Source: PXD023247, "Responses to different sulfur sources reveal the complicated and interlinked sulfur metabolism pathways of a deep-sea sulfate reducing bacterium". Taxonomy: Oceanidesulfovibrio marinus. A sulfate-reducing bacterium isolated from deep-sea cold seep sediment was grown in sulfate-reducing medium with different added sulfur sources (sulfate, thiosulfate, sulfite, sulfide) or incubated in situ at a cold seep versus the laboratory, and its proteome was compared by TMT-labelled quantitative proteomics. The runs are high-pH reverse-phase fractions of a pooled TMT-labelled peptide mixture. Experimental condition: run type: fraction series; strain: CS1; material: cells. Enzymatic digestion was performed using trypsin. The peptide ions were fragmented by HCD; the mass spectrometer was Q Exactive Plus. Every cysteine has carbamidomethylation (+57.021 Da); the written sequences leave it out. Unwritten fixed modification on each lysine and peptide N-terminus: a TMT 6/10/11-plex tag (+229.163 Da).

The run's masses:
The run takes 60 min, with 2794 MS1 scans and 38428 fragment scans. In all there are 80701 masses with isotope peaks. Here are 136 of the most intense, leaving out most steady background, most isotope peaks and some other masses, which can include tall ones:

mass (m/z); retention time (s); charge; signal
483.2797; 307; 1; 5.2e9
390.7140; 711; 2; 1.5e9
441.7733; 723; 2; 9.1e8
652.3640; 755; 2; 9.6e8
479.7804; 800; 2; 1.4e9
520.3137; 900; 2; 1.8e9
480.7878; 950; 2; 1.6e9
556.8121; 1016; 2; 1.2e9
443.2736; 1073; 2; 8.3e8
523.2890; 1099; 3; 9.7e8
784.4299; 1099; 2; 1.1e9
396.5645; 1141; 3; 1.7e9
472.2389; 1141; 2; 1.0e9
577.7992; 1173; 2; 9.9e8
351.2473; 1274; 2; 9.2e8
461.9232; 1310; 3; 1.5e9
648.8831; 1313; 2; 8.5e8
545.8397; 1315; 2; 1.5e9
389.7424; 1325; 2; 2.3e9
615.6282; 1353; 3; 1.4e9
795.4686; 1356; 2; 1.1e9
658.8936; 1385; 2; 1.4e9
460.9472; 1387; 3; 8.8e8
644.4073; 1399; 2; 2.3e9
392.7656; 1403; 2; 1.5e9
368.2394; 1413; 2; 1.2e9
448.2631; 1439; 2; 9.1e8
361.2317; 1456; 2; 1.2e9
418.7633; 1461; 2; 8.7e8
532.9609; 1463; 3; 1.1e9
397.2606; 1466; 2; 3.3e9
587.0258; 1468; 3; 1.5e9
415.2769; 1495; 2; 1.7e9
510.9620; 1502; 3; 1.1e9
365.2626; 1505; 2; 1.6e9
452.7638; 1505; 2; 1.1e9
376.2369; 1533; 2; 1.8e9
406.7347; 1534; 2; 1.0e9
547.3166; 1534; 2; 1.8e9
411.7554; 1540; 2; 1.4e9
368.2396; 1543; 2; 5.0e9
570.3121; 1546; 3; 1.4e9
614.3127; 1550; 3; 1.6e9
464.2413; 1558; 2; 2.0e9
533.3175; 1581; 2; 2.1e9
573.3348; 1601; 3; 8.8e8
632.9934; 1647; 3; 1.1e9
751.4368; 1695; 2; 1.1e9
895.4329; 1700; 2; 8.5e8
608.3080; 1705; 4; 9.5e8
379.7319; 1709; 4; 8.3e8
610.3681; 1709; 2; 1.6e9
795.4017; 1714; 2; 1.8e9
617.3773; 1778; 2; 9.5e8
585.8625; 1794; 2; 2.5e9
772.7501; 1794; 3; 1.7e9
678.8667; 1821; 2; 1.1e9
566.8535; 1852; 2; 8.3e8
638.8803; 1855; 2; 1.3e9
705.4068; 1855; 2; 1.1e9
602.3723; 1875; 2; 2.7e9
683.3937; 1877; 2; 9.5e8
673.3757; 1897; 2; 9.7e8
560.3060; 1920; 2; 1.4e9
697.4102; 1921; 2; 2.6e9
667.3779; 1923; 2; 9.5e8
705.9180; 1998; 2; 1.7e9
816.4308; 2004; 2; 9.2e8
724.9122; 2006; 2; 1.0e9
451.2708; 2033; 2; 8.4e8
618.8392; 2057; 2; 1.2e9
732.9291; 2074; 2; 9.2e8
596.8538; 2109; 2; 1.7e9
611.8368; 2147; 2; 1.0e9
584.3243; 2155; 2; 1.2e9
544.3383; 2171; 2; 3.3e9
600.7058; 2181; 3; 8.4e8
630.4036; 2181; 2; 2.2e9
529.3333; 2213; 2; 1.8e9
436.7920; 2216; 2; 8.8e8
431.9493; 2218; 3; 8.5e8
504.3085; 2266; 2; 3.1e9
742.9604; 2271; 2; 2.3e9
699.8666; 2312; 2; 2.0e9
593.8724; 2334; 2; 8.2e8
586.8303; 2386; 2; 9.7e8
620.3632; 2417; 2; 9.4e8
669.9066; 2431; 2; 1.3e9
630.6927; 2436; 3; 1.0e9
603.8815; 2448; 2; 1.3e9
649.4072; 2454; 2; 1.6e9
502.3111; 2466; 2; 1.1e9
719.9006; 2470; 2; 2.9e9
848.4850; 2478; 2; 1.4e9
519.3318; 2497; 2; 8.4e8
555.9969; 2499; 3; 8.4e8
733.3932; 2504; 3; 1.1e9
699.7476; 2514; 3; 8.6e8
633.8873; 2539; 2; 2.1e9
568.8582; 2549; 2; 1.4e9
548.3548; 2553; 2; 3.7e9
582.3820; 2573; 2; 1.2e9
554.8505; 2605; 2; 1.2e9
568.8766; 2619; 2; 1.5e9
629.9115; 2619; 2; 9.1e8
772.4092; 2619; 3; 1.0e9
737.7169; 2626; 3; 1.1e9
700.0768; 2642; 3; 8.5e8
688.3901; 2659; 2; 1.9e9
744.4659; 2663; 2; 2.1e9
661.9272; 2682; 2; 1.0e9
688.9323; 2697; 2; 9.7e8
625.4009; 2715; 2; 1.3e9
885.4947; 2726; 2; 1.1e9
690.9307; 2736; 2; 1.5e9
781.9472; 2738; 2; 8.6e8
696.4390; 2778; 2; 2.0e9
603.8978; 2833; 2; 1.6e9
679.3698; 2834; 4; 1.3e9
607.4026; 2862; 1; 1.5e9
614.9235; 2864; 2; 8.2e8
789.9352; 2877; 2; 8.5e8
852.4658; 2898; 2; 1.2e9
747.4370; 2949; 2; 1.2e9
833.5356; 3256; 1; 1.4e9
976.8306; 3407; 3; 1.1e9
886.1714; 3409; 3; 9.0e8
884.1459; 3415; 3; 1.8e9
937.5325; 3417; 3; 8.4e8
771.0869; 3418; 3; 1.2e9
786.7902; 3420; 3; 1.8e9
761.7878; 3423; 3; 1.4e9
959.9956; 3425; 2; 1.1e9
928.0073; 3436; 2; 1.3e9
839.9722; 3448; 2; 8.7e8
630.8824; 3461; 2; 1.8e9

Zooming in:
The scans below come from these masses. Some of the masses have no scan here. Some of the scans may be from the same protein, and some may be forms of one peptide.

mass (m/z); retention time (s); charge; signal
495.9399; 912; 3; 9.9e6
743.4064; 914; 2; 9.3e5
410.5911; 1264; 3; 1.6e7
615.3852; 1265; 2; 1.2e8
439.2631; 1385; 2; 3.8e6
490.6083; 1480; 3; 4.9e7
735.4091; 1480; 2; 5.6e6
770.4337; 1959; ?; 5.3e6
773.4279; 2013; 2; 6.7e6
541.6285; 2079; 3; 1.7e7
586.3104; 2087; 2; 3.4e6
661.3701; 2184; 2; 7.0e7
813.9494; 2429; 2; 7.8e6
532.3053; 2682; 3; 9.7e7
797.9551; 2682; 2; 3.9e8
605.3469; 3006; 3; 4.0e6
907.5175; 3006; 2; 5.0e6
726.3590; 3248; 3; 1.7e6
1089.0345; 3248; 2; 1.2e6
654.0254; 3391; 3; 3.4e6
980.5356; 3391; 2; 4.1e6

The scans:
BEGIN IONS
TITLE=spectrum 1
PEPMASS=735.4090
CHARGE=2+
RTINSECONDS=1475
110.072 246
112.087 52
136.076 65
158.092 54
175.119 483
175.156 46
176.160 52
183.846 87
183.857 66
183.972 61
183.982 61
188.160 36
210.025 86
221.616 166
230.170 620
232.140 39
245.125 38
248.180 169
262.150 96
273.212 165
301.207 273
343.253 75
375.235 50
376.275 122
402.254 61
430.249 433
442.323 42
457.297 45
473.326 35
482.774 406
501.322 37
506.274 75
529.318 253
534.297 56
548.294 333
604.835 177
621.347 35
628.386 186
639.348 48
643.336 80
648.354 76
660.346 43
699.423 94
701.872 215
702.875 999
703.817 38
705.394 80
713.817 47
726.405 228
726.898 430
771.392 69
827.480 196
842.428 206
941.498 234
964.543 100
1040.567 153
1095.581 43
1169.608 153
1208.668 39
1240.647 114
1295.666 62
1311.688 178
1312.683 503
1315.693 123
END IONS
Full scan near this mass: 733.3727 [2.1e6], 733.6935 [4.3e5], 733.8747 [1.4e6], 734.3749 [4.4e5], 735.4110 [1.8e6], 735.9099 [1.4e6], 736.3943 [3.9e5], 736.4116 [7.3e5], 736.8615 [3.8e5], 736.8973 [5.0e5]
Sequences that fit:
- AEVVAQHMISR - confident
Peak labels: 110.07: imm H, 112.09: imm R-NH3, 158.09: y1-NH3, 175.12: y1, 230.17: whole tag, 245.13: y2-NH3, 262.15: y2, 273.21: a1, 301.21: b1, 375.24: y3, 402.25: a2, 430.25: b2, 482.77: b7 2+, 501.32: a3, 506.27: y4, 529.32: b3, 548.29: b8 2+, 604.84: b9 2+, 628.39: b4, 639.35: b10-H2O 2+, 643.34: y5, 648.35: b10 2+, 699.42: b5, 726.41: precursor-H2O 2+, 726.90: precursor-NH3 2+, 771.39: y6, 827.48: b6, 842.43: y7, 941.50: y8, 964.54: b7, 1040.57: y9, 1095.58: b8, 1169.61: y10, 1208.67: b9

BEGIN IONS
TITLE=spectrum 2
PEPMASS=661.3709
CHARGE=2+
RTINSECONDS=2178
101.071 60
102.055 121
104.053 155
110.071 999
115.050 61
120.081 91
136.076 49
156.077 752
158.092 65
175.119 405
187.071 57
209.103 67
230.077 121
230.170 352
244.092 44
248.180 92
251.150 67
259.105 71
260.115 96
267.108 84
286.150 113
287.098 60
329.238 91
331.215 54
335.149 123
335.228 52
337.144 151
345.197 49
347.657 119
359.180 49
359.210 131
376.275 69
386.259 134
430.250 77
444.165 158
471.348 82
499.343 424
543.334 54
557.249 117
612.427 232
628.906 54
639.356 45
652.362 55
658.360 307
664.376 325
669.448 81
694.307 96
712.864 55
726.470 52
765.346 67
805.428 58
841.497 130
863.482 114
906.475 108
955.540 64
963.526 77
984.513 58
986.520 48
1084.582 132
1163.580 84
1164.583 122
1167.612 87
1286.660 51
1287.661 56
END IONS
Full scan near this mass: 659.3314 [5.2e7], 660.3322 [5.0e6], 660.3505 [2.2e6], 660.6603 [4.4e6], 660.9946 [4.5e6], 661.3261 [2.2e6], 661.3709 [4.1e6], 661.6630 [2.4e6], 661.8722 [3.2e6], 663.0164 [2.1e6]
Sequences that fit:
- EALDFTIQR - confident
Peak labels: 101.07: imm Q, 102.06: imm E, 120.08: imm F, 158.09: y1-NH3, 175.12: y1, 230.17: whole tag, 286.15: y2-NH3, 331.22: a1, 359.21: b1, 430.25: b2, 543.33: b3, 652.36: precursor-H2O 2+, 658.36: b4, 664.38: y5, 805.43: b5, 906.48: b6, 963.53: y8

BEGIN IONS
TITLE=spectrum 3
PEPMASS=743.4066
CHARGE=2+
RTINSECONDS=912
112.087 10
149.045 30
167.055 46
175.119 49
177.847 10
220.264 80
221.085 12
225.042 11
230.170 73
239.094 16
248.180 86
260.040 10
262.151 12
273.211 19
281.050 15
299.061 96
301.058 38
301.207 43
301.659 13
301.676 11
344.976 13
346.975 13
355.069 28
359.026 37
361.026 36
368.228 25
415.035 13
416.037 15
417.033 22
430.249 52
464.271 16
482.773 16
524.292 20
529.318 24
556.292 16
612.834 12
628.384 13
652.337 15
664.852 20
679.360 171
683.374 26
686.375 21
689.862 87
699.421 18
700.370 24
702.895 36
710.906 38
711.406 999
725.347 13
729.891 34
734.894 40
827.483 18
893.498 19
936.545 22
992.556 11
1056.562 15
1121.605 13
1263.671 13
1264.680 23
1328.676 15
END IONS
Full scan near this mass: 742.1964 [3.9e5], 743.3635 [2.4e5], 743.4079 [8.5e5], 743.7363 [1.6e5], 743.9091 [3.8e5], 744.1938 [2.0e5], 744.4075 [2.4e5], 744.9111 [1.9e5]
Compared with scan 1, the neutral mass is about 16.00 Da heavier. The peaks in common include scan 1's b2, b3, b4, b5, b6, b7 2+, y1 and y2. Moved by the same mass, divided by the ion's charge: scan 1's b8 2+ to 556.29, b9 2+ to 612.83, y9 to 1056.56.
Sequences that fit:
- AEVVAQHM(ox)ISR - fairly confident
Peak labels: 112.09: imm R-NH3, 175.12: y1, 230.17: whole tag, 262.15: y2, 273.21: a1, 301.21: b1, 430.25: b2, 482.77: b7 2+, 529.32: b3, 556.29: b8 2+, 612.83: b9 2+, 628.38: b4, 699.42: b5, 711.41: precursor-CH4SO 2+, 734.89: precursor-NH3 2+, 827.48: b6, 893.50: y8-CH4SO, 1056.56: y9, 1121.61: y10-CH4SO

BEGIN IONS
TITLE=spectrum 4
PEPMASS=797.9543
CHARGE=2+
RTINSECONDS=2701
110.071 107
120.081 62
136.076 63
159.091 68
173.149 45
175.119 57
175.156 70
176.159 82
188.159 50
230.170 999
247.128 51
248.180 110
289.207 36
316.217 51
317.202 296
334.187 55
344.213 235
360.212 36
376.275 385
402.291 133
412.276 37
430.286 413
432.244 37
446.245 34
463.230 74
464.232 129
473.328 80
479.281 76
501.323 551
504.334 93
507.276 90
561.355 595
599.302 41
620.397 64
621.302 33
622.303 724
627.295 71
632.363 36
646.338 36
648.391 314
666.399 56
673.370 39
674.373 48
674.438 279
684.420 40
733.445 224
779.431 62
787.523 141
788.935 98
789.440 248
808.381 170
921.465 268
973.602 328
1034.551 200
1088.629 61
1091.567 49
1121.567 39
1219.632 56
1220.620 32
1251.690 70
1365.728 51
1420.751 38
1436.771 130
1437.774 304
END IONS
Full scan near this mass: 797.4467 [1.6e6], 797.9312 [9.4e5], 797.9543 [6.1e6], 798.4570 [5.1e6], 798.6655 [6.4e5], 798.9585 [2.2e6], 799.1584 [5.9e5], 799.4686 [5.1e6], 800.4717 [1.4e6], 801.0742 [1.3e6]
Sequences that fit:
- NYDWLIGQK - confident
Peak labels: 136.08: imm Y, 159.09: imm W, 230.17: whole tag, 316.22: a1, 344.21: b1, 376.28: y1, 479.28: a2, 504.33: y2, 507.28: b2, 561.36: y3, 622.30: b3, 674.44: y4, 787.52: y5, 789.44: precursor-NH3 2+, 808.38: b4, 921.47: b5, 973.60: y6, 1034.55: b6, 1088.63: y7, 1091.57: b7, 1219.63: b8, 1251.69: y8

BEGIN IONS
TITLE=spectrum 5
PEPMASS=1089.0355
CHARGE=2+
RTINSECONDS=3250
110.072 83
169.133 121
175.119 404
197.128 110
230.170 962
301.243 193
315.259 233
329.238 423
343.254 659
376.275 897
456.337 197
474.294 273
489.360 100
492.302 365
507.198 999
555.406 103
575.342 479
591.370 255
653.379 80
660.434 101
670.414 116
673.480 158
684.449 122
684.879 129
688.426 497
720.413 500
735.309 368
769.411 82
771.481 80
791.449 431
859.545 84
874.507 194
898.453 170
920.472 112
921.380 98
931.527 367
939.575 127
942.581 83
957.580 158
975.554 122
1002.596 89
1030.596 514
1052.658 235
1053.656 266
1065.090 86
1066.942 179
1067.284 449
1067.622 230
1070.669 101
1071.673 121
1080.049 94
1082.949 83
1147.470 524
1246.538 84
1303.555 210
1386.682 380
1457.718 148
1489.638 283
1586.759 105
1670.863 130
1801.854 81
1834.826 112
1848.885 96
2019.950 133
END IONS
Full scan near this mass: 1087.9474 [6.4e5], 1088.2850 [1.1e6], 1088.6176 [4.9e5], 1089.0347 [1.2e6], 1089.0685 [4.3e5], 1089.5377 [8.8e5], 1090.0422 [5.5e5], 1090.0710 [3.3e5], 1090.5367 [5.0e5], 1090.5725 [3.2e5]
Sequences that fit:
- IMTIWGVPEADIDGCDR - confident
Peak labels: 169.13: int VP-CO, 175.12: y1, 197.13: int VP, 230.17: whole tag, 315.26: a1, 343.25: b1, 474.29: b2, 507.20: y4, 575.34: b3, 660.43: a4, 670.41: b4-H2O, 688.43: b4, 735.31: y6, 874.51: b5, 921.38: y8, 931.53: b6, 1002.60: a7, 1030.60: b7, 1147.47: y10, 1246.54: y11, 1303.56: y12, 1489.64: y13, 1670.86: b13
Likely co-fragmented peptide: VYVEAPIYDEFMDK, 2+, precursor 1089.07. Ions: 376.28: y1, 492.30: b2, 591.37: b3, 720.41: b4, 769.41: y4, 791.45: b5, 898.45: y5, 1386.68: y9, 1457.72: y10, 1586.76: y11, 1801.85: b13, 1848.89: y13

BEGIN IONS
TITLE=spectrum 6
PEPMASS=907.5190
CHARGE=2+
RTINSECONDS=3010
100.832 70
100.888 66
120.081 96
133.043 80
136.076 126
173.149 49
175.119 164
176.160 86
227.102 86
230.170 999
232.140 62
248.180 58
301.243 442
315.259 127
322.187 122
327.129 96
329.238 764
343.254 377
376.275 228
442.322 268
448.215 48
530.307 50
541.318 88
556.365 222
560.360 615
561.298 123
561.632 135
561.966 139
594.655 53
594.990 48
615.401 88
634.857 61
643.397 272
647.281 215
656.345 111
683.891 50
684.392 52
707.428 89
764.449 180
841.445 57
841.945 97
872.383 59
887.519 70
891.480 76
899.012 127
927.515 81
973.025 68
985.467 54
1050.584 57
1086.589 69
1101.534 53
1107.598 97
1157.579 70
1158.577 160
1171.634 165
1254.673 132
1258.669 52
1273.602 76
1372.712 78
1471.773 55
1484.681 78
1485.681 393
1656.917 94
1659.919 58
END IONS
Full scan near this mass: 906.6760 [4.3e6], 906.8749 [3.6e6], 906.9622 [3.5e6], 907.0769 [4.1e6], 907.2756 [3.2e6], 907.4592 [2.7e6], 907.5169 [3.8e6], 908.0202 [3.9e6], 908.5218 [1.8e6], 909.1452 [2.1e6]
Sequences that fit:
- LVNSPFYGFPSK - confident
Peak labels: 120.08: imm F, 136.08: imm Y, 230.17: whole tag, 315.26: a1, 343.25: b1, 376.28: y1, 442.32: b2, 556.37: b3, 560.36: y3, 615.40: a4, 643.40: b4, 707.43: y4, 764.45: y5, 887.52: b6, 927.52: y6, 1050.58: b7, 1107.60: b8, 1171.63: y8, 1254.67: b9, 1258.67: y9, 1372.71: y10, 1471.77: y11
Likely co-fragmented peptide: VPDDGFFVAANEFR, 2+, precursor 906.96. Ions: 175.12: y1, 322.19: y2, 541.32: b3, 656.35: b4, 1157.58: y10, 1484.68: y13

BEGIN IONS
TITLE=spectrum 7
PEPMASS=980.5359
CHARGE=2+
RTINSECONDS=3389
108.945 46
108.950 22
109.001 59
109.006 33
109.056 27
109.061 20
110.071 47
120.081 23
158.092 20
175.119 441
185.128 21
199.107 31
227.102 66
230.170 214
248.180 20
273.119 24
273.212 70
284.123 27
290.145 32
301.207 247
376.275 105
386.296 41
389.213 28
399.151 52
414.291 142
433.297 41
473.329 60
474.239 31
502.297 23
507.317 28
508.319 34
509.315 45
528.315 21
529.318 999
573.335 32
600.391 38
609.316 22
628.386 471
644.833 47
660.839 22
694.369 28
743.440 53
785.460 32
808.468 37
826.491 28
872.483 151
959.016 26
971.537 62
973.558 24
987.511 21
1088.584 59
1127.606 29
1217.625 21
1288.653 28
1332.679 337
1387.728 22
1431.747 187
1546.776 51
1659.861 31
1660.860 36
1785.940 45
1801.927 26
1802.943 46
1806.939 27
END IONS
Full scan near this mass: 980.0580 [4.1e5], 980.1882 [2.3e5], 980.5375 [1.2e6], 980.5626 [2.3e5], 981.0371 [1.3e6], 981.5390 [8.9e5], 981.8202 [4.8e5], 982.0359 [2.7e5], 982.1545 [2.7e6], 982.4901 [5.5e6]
Sequences that fit:
- ALDVPTFDEAVALVDR - confident
Peak labels: 120.08: imm F, 158.09: y1-NH3, 175.12: y1, 185.13: int AL, 199.11: int PT, 230.17: whole tag, 273.12: y2-NH3, 273.21: a1, 290.15: y2, 301.21: b1, 386.30: a2, 389.21: y3, 414.29: b2, 502.30: y4, 529.32: b3, 573.34: y5, 600.39: a4, 609.32: y11-H2O 2+, 628.39: b4, 743.44: y7, 808.47: b6-H2O, 826.49: b6, 872.48: y8, 973.56: b7, 987.51: y9, 1088.58: b8, 1217.63: b9, 1288.65: b10, 1332.68: y12, 1387.73: b11, 1431.75: y13, 1546.78: y14, 1659.86: y15, 1660.86: y15 isotope, 1785.94: b15

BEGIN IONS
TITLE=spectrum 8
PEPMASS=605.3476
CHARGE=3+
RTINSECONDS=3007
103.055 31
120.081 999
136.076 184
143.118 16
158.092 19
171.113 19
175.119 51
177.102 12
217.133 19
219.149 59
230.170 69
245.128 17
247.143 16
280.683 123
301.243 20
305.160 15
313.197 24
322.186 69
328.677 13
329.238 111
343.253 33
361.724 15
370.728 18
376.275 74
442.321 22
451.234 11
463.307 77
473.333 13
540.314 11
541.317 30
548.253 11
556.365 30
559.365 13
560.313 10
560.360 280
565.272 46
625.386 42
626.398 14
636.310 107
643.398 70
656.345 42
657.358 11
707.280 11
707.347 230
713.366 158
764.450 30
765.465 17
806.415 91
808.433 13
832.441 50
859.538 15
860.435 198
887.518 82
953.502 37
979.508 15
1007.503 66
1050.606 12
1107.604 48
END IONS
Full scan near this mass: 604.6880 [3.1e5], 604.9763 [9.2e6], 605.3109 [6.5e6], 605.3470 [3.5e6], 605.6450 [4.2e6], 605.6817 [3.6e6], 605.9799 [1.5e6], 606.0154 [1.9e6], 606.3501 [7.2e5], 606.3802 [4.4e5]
The same neutral mass as scan 6, in a different charge state and at about the same time. The peaks in common include scan 6's b2, b3, b4, b6, b8, y1, y3 and y5.
Sequences that fit:
- LVNSPFYGFPSK - confident
Peak labels: 120.08: imm F, 136.08: imm Y, 217.13: int PF-CO, 230.17: whole tag, 245.13: int PF, 280.68: y3 2+, 343.25: b1, 376.28: y1, 442.32: b2, 463.31: y2, 556.37: b3, 560.36: y3, 625.39: b4-H2O, 643.40: b4, 764.45: y5, 887.52: b6, 1107.60: b8
Likely co-fragmented peptide: VPDDGFFVAANEFR, 3+, precursor 604.98. Ions: 175.12: y1, 322.19: y2, 541.32: b3, 565.27: y4, 636.31: y5, 656.35: b4, 707.35: y6, 713.37: b5, 806.42: y7, 860.44: b6, 1007.50: b7

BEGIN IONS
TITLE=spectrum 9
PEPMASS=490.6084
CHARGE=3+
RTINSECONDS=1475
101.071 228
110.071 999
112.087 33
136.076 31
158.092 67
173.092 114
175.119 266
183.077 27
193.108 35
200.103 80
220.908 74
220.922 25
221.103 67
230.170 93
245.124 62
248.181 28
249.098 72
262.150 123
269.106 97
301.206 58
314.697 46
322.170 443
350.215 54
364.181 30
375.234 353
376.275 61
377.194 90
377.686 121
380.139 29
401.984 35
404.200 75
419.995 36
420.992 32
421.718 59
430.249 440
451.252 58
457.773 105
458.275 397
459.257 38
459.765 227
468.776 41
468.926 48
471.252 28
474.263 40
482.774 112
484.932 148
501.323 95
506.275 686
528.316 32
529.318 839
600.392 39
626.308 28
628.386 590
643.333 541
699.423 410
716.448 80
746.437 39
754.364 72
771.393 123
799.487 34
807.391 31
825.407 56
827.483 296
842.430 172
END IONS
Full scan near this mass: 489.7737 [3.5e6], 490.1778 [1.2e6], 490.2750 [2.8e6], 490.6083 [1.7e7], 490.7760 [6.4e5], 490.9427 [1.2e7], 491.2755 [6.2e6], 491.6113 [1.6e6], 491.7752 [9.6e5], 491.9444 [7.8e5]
Same neutral mass as scan 1, at another charge and at about the same time. Recurring here: scan 1's b7 2+, y1, y2, y3, y4, y5, y6 and y7.
Sequences that fit:
- AEVVAQHMISR - confident
Peak labels: 101.07: imm Q, 110.07: imm H, 112.09: imm R-NH3, 158.09: y1-NH3, 175.12: y1, 200.10: int AQ, 230.17: whole tag, 245.12: y2-NH3, 262.15: y2, 269.11: int HM, 301.21: b1, 322.17: y5 2+, 375.23: y3, 377.19: y6-H2O 2+, 377.69: y6-NH3 2+, 421.72: y7 2+, 430.25: b2, 471.25: y8 2+, 474.26: b7-NH3 2+, 482.77: b7 2+, 484.93: precursor-NH3 3+, 501.32: a3, 506.28: y4, 529.32: b3, 600.39: a4, 626.31: y5-NH3, 628.39: b4, 643.33: y5, 699.42: b5, 754.36: y6-NH3, 771.39: y6, 799.49: a6, 825.41: y7-NH3, 827.48: b6, 842.43: y7

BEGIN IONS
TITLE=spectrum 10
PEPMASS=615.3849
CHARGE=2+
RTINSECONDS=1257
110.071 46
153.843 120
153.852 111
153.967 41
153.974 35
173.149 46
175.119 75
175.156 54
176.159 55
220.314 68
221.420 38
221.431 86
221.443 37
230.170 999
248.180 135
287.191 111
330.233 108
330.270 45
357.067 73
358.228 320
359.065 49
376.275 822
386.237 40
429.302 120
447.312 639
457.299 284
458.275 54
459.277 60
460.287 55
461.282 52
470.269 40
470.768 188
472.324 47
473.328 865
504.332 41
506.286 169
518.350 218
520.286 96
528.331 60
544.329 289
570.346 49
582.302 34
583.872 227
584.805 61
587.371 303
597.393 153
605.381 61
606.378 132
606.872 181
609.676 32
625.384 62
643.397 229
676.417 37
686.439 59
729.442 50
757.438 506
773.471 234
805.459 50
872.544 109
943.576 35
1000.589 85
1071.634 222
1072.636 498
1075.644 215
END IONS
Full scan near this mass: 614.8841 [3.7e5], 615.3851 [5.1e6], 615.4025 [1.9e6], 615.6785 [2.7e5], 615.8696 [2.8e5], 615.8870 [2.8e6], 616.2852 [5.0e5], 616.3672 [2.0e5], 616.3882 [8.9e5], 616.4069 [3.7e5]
Sequences that fit:
- GAVSVNPK - confident
Peak labels: 230.17: whole tag, 287.19: b1, 330.23: a2, 358.23: b2, 376.28: y1, 429.30: a3, 457.30: b3, 473.33: y2, 544.33: b4, 570.35: y3-NH3, 587.37: y3, 606.38: precursor-H2O 2+, 606.87: precursor-NH3 2+, 625.38: b5-H2O, 643.40: b5, 686.44: y4, 729.44: a6, 757.44: b6, 773.47: y5, 872.54: y6, 943.58: y7

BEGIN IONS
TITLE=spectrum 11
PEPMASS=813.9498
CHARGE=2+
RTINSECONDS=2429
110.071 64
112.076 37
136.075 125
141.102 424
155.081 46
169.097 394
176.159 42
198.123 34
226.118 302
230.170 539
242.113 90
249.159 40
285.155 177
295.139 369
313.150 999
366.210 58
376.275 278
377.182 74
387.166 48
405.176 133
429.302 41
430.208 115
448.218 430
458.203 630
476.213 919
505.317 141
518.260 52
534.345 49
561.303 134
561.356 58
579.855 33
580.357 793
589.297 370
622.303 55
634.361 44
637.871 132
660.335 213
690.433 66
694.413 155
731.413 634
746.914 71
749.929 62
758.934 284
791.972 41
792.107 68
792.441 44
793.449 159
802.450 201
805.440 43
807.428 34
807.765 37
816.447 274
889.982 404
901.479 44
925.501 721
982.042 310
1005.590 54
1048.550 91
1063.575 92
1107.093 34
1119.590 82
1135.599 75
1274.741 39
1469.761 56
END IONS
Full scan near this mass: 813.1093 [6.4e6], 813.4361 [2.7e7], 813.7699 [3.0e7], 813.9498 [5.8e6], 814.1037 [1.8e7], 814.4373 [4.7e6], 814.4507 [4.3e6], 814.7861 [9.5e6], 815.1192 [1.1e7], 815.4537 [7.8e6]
Sequences that fit: no reliable match

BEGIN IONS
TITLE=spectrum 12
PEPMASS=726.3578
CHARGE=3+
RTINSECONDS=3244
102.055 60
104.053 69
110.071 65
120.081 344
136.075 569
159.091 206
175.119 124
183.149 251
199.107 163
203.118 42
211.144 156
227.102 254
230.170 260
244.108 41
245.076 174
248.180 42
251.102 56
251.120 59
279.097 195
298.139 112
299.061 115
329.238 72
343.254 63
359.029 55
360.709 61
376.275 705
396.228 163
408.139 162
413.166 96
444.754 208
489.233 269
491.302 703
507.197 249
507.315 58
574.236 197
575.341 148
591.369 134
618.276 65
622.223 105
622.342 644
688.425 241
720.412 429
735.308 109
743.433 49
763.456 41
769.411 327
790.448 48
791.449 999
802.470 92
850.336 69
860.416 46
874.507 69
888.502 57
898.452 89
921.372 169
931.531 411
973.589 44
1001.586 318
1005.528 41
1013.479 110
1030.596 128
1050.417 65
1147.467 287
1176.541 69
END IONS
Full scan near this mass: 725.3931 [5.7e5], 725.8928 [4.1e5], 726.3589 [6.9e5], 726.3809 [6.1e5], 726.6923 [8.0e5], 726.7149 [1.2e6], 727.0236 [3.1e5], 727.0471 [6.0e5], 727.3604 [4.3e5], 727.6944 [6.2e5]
Same neutral mass as scan 5, in a different charge state and at about the same time. The peaks in common include scan 5's b5, b6, b7, y1, y4, y6, y8 and y10.
Sequences that fit:
- IMTIWGVPEADIDGCDR - confident
Peak labels: 102.06: imm E, 104.05: imm M, 159.09: imm W, 175.12: y1, 230.17: whole tag, 298.14: int PEA, 343.25: b1, 413.17: int PEAD, 507.20: y4, 574.24: y10 2+, 575.34: b3, 622.22: y5, 688.43: b4, 735.31: y6, 850.34: y7, 874.51: b5, 921.37: y8, 931.53: b6, 1030.60: b7, 1050.42: y9, 1147.47: y10
Likely co-fragmented peptide: VYVEAPIYDEFMDK, 3+, precursor 726.38. Ions: 376.28: y1, 491.30: y2, 591.37: b3, 622.34: y3, 720.41: b4, 769.41: y4, 791.45: b5, 888.50: b6, 898.45: y5, 1001.59: b7, 1013.48: y6, 1176.54: y7

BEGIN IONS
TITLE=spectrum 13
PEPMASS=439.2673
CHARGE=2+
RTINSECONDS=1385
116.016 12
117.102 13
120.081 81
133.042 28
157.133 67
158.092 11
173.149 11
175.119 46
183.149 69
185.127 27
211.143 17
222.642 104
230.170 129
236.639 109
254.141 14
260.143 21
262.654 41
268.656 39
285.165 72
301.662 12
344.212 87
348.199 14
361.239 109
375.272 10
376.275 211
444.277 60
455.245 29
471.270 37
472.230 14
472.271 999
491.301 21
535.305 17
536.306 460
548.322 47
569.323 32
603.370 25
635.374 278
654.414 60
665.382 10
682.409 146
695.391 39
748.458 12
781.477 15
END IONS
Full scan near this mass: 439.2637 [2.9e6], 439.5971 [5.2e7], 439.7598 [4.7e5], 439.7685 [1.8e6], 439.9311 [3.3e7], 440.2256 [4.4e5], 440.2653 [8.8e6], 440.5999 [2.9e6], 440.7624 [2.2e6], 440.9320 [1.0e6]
Sequences that fit: no confident match
Several fragments fit a peptide of similar m/z: NQPLVCK, 3+, precursor 439.60. Ions: 376.28: y1, 472.27: b2, 536.31: y2, 569.32: b3, 635.37: y3, 682.41: b4, 748.46: y4, 781.48: b5

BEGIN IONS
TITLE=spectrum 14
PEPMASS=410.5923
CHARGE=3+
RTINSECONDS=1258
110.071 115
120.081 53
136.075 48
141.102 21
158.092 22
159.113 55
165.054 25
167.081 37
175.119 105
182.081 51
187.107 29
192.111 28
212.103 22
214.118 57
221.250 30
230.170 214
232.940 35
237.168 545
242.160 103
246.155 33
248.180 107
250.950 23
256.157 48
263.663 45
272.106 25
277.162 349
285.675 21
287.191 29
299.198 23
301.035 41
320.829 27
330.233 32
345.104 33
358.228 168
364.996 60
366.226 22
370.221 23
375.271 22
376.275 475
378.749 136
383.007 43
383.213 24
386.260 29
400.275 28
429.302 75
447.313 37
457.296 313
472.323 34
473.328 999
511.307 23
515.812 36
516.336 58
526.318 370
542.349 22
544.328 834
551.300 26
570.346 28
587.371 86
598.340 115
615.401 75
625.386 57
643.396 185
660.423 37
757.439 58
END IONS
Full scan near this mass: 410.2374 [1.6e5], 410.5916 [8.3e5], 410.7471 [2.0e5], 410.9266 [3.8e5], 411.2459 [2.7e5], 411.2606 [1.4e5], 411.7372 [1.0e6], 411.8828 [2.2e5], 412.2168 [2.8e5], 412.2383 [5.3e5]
Same neutral mass as scan 10, at another charge and at about the same time. The peaks in common include scan 10's b2, b3, b4, b5, b6, y1, y2 and y3.
Sequences that fit:
- GAVSVNPK - confident
Peak labels: 159.11: int VS-CO, 187.11: int VS, 212.10: int NP, 214.12: int VN, 230.17: whole tag, 237.17: y2 2+, 285.68: y3-NH3 2+, 287.19: b1, 330.23: a2, 358.23: b2, 376.28: y1, 429.30: a3, 457.30: b3, 473.33: y2, 516.34: a4, 526.32: b4-H2O, 544.33: b4, 570.35: y3-NH3, 587.37: y3, 615.40: a5, 625.39: b5-H2O, 643.40: b5, 757.44: b6

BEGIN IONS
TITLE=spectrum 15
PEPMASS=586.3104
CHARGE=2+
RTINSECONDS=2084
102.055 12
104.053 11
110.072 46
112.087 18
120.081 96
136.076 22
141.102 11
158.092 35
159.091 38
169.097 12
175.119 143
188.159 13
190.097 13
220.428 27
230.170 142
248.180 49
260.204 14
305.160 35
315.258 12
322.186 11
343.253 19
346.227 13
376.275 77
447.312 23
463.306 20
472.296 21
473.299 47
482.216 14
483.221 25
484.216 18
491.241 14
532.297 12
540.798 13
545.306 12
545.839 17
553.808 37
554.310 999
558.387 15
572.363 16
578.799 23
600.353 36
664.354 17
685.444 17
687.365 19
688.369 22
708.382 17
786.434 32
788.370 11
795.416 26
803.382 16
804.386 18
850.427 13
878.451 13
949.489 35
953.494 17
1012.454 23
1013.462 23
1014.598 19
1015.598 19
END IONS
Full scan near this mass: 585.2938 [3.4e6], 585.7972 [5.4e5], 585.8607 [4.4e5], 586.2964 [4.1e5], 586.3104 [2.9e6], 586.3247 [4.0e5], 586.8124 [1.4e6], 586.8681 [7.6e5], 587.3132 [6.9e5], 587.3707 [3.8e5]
Sequences that fit:
- M(ox)SSIWFR - confident
Peak labels: 104.05: imm M, 112.09: imm R-NH3, 120.08: imm F, 158.09: y1-NH3, 159.09: imm W, 175.12: y1, 230.17: whole tag, 305.16: y2-NH3, 322.19: y2, 491.24: y3-NH3, 554.31: precursor-CH4SO 2+, 600.35: b4-CH4SO, 664.35: b4, 708.38: y5, 786.43: b5-CH4SO, 795.42: y6, 850.43: b5

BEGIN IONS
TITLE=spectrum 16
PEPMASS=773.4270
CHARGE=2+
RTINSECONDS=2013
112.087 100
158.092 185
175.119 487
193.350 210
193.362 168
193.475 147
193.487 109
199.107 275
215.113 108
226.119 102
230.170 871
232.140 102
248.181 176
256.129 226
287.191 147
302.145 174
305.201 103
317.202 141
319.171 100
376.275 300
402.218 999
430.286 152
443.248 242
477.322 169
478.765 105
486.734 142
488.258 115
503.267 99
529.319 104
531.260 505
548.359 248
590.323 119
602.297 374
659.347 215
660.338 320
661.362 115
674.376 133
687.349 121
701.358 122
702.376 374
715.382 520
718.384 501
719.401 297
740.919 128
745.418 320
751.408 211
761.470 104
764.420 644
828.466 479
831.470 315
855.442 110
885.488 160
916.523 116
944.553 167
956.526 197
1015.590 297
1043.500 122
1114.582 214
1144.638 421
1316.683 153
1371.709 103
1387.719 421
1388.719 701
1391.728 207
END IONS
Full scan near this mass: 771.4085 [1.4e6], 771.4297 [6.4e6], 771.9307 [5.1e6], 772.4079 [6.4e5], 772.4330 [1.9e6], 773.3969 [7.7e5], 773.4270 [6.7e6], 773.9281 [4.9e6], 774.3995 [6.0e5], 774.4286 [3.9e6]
Sequences that fit:
- GDEALLGAGTLSGR - confident
Peak labels: 112.09: imm R-NH3, 158.09: y1-NH3, 175.12: y1, 215.11: y2-NH3, 230.17: whole tag, 232.14: y2, 287.19: b1, 302.15: y3-NH3, 319.17: y3, 402.22: b2, 503.27: a3, 531.26: b3, 590.32: y6, 602.30: b4, 661.36: y7, 701.36: y8-NH3, 715.38: b5, 718.38: y8, 764.42: precursor-H2O 2+, 828.47: b6, 831.47: y9, 885.49: b7, 944.55: y10, 956.53: b8, 1015.59: y11, 1114.58: b10, 1144.64: y12

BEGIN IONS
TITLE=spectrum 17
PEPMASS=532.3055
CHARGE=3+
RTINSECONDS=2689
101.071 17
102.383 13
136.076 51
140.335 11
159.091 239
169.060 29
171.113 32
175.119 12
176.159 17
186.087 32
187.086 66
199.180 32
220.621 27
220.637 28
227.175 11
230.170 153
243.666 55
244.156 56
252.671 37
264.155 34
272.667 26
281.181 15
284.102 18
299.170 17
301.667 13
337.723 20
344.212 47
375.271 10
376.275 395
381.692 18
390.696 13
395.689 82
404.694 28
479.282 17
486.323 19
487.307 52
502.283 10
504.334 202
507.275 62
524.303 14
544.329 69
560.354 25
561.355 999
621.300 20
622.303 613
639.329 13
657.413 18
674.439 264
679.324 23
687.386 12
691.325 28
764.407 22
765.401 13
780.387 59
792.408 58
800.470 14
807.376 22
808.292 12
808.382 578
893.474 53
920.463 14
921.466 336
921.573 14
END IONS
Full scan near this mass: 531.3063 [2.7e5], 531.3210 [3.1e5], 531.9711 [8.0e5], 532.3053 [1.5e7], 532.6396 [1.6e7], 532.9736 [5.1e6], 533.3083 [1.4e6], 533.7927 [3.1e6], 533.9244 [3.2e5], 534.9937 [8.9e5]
The same neutral mass as scan 4, in a different charge state and at about the same time. The peaks in common include scan 4's b2, b3, b4, b5, y1, y2, y3 and y4.
Sequences that fit:
- NYDWLIGQK - confident
Peak labels: 101.07: imm Q, 136.08: imm Y, 159.09: imm W, 171.11: int IG, 186.09: int GQ, 199.18: int LI-CO, 227.18: int LI, 230.17: whole tag, 244.16: y2-NH3 2+, 252.67: y2 2+, 272.67: y3-NH3 2+, 281.18: y3 2+, 299.17: int IGQ, 337.72: y4 2+, 344.21: b1, 376.28: y1, 479.28: a2, 486.32: y2-H2O, 487.31: y6 2+, 504.33: y2, 507.28: b2, 544.33: y3-NH3, 561.36: y3, 622.30: b3, 657.41: y4-NH3, 674.44: y4, 780.39: a4, 808.38: b4, 893.47: a5, 921.47: b5

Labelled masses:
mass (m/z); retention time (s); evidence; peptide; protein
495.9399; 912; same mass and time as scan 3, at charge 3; AEVVAQHM(ox)ISR; Rhodanese-like domain-containing protein (A0A6P1ZFZ2)
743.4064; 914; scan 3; AEVVAQHM(ox)ISR; Rhodanese-like domain-containing protein (A0A6P1ZFZ2)
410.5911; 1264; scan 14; GAVSVNPK; Rhodanese-like domain-containing protein (A0A6P1ZFZ2)
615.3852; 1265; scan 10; GAVSVNPK; Rhodanese-like domain-containing protein (A0A6P1ZFZ2)
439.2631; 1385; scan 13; not assigned; -
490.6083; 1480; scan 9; AEVVAQHMISR; Rhodanese-like domain-containing protein (A0A6P1ZFZ2)
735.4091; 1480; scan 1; AEVVAQHMISR; Rhodanese-like domain-containing protein (A0A6P1ZFZ2)
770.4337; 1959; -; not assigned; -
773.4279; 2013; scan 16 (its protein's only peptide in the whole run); GDEALLGAGTLSGR; O-antigen ligase family protein (A0A6P1ZE96) (rests on one peptide)
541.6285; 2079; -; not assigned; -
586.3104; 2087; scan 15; M(ox)SSIWFR; Uncharacterized protein (A0A6P1ZKS8)
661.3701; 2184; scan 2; EALDFTIQR; Uncharacterized protein (A0A6P1ZKS8)
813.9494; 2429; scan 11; not assigned; -
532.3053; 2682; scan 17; NYDWLIGQK; Rhodanese-like domain-containing protein (A0A6P1ZFZ2)
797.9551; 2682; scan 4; NYDWLIGQK; Rhodanese-like domain-containing protein (A0A6P1ZFZ2)
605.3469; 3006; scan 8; LVNSPFYGFPSK; HDOD domain-containing protein (A0ABX6NGG7)
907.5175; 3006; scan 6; LVNSPFYGFPSK; HDOD domain-containing protein (A0ABX6NGG7)
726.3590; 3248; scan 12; IMTIWGVPEADIDGCDR; HDOD domain-containing protein (A0ABX6NGG7)
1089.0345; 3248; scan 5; IMTIWGVPEADIDGCDR; HDOD domain-containing protein (A0ABX6NGG7)
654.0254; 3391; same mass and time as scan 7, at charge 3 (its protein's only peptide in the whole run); ALDVPTFDEAVALVDR; pyrF (rests on one peptide)
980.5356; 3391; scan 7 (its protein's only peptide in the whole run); ALDVPTFDEAVALVDR; pyrF (rests on one peptide)

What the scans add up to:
- Scans 1, 3, 4, 9, 10, 14 and 17: 3 peptides of Rhodanese-like domain-containing protein (DQK91_14105, A0A6P1ZFZ2). These scans cover residues 71-87 and 104-114 of its 139 residues.
- Scans 2 and 15: 2 peptides of Uncharacterized protein (DQK91_03240, A0A6P1ZKS8). These scans cover residues 22-28 and 215-223 of its 270 residues.
- Scans 5, 6, 8 and 12: 2 peptides of HDOD domain-containing protein (E8L03_10705, A0ABX6NGG7). These scans cover residues 41-57 and 193-204 of its 423 residues.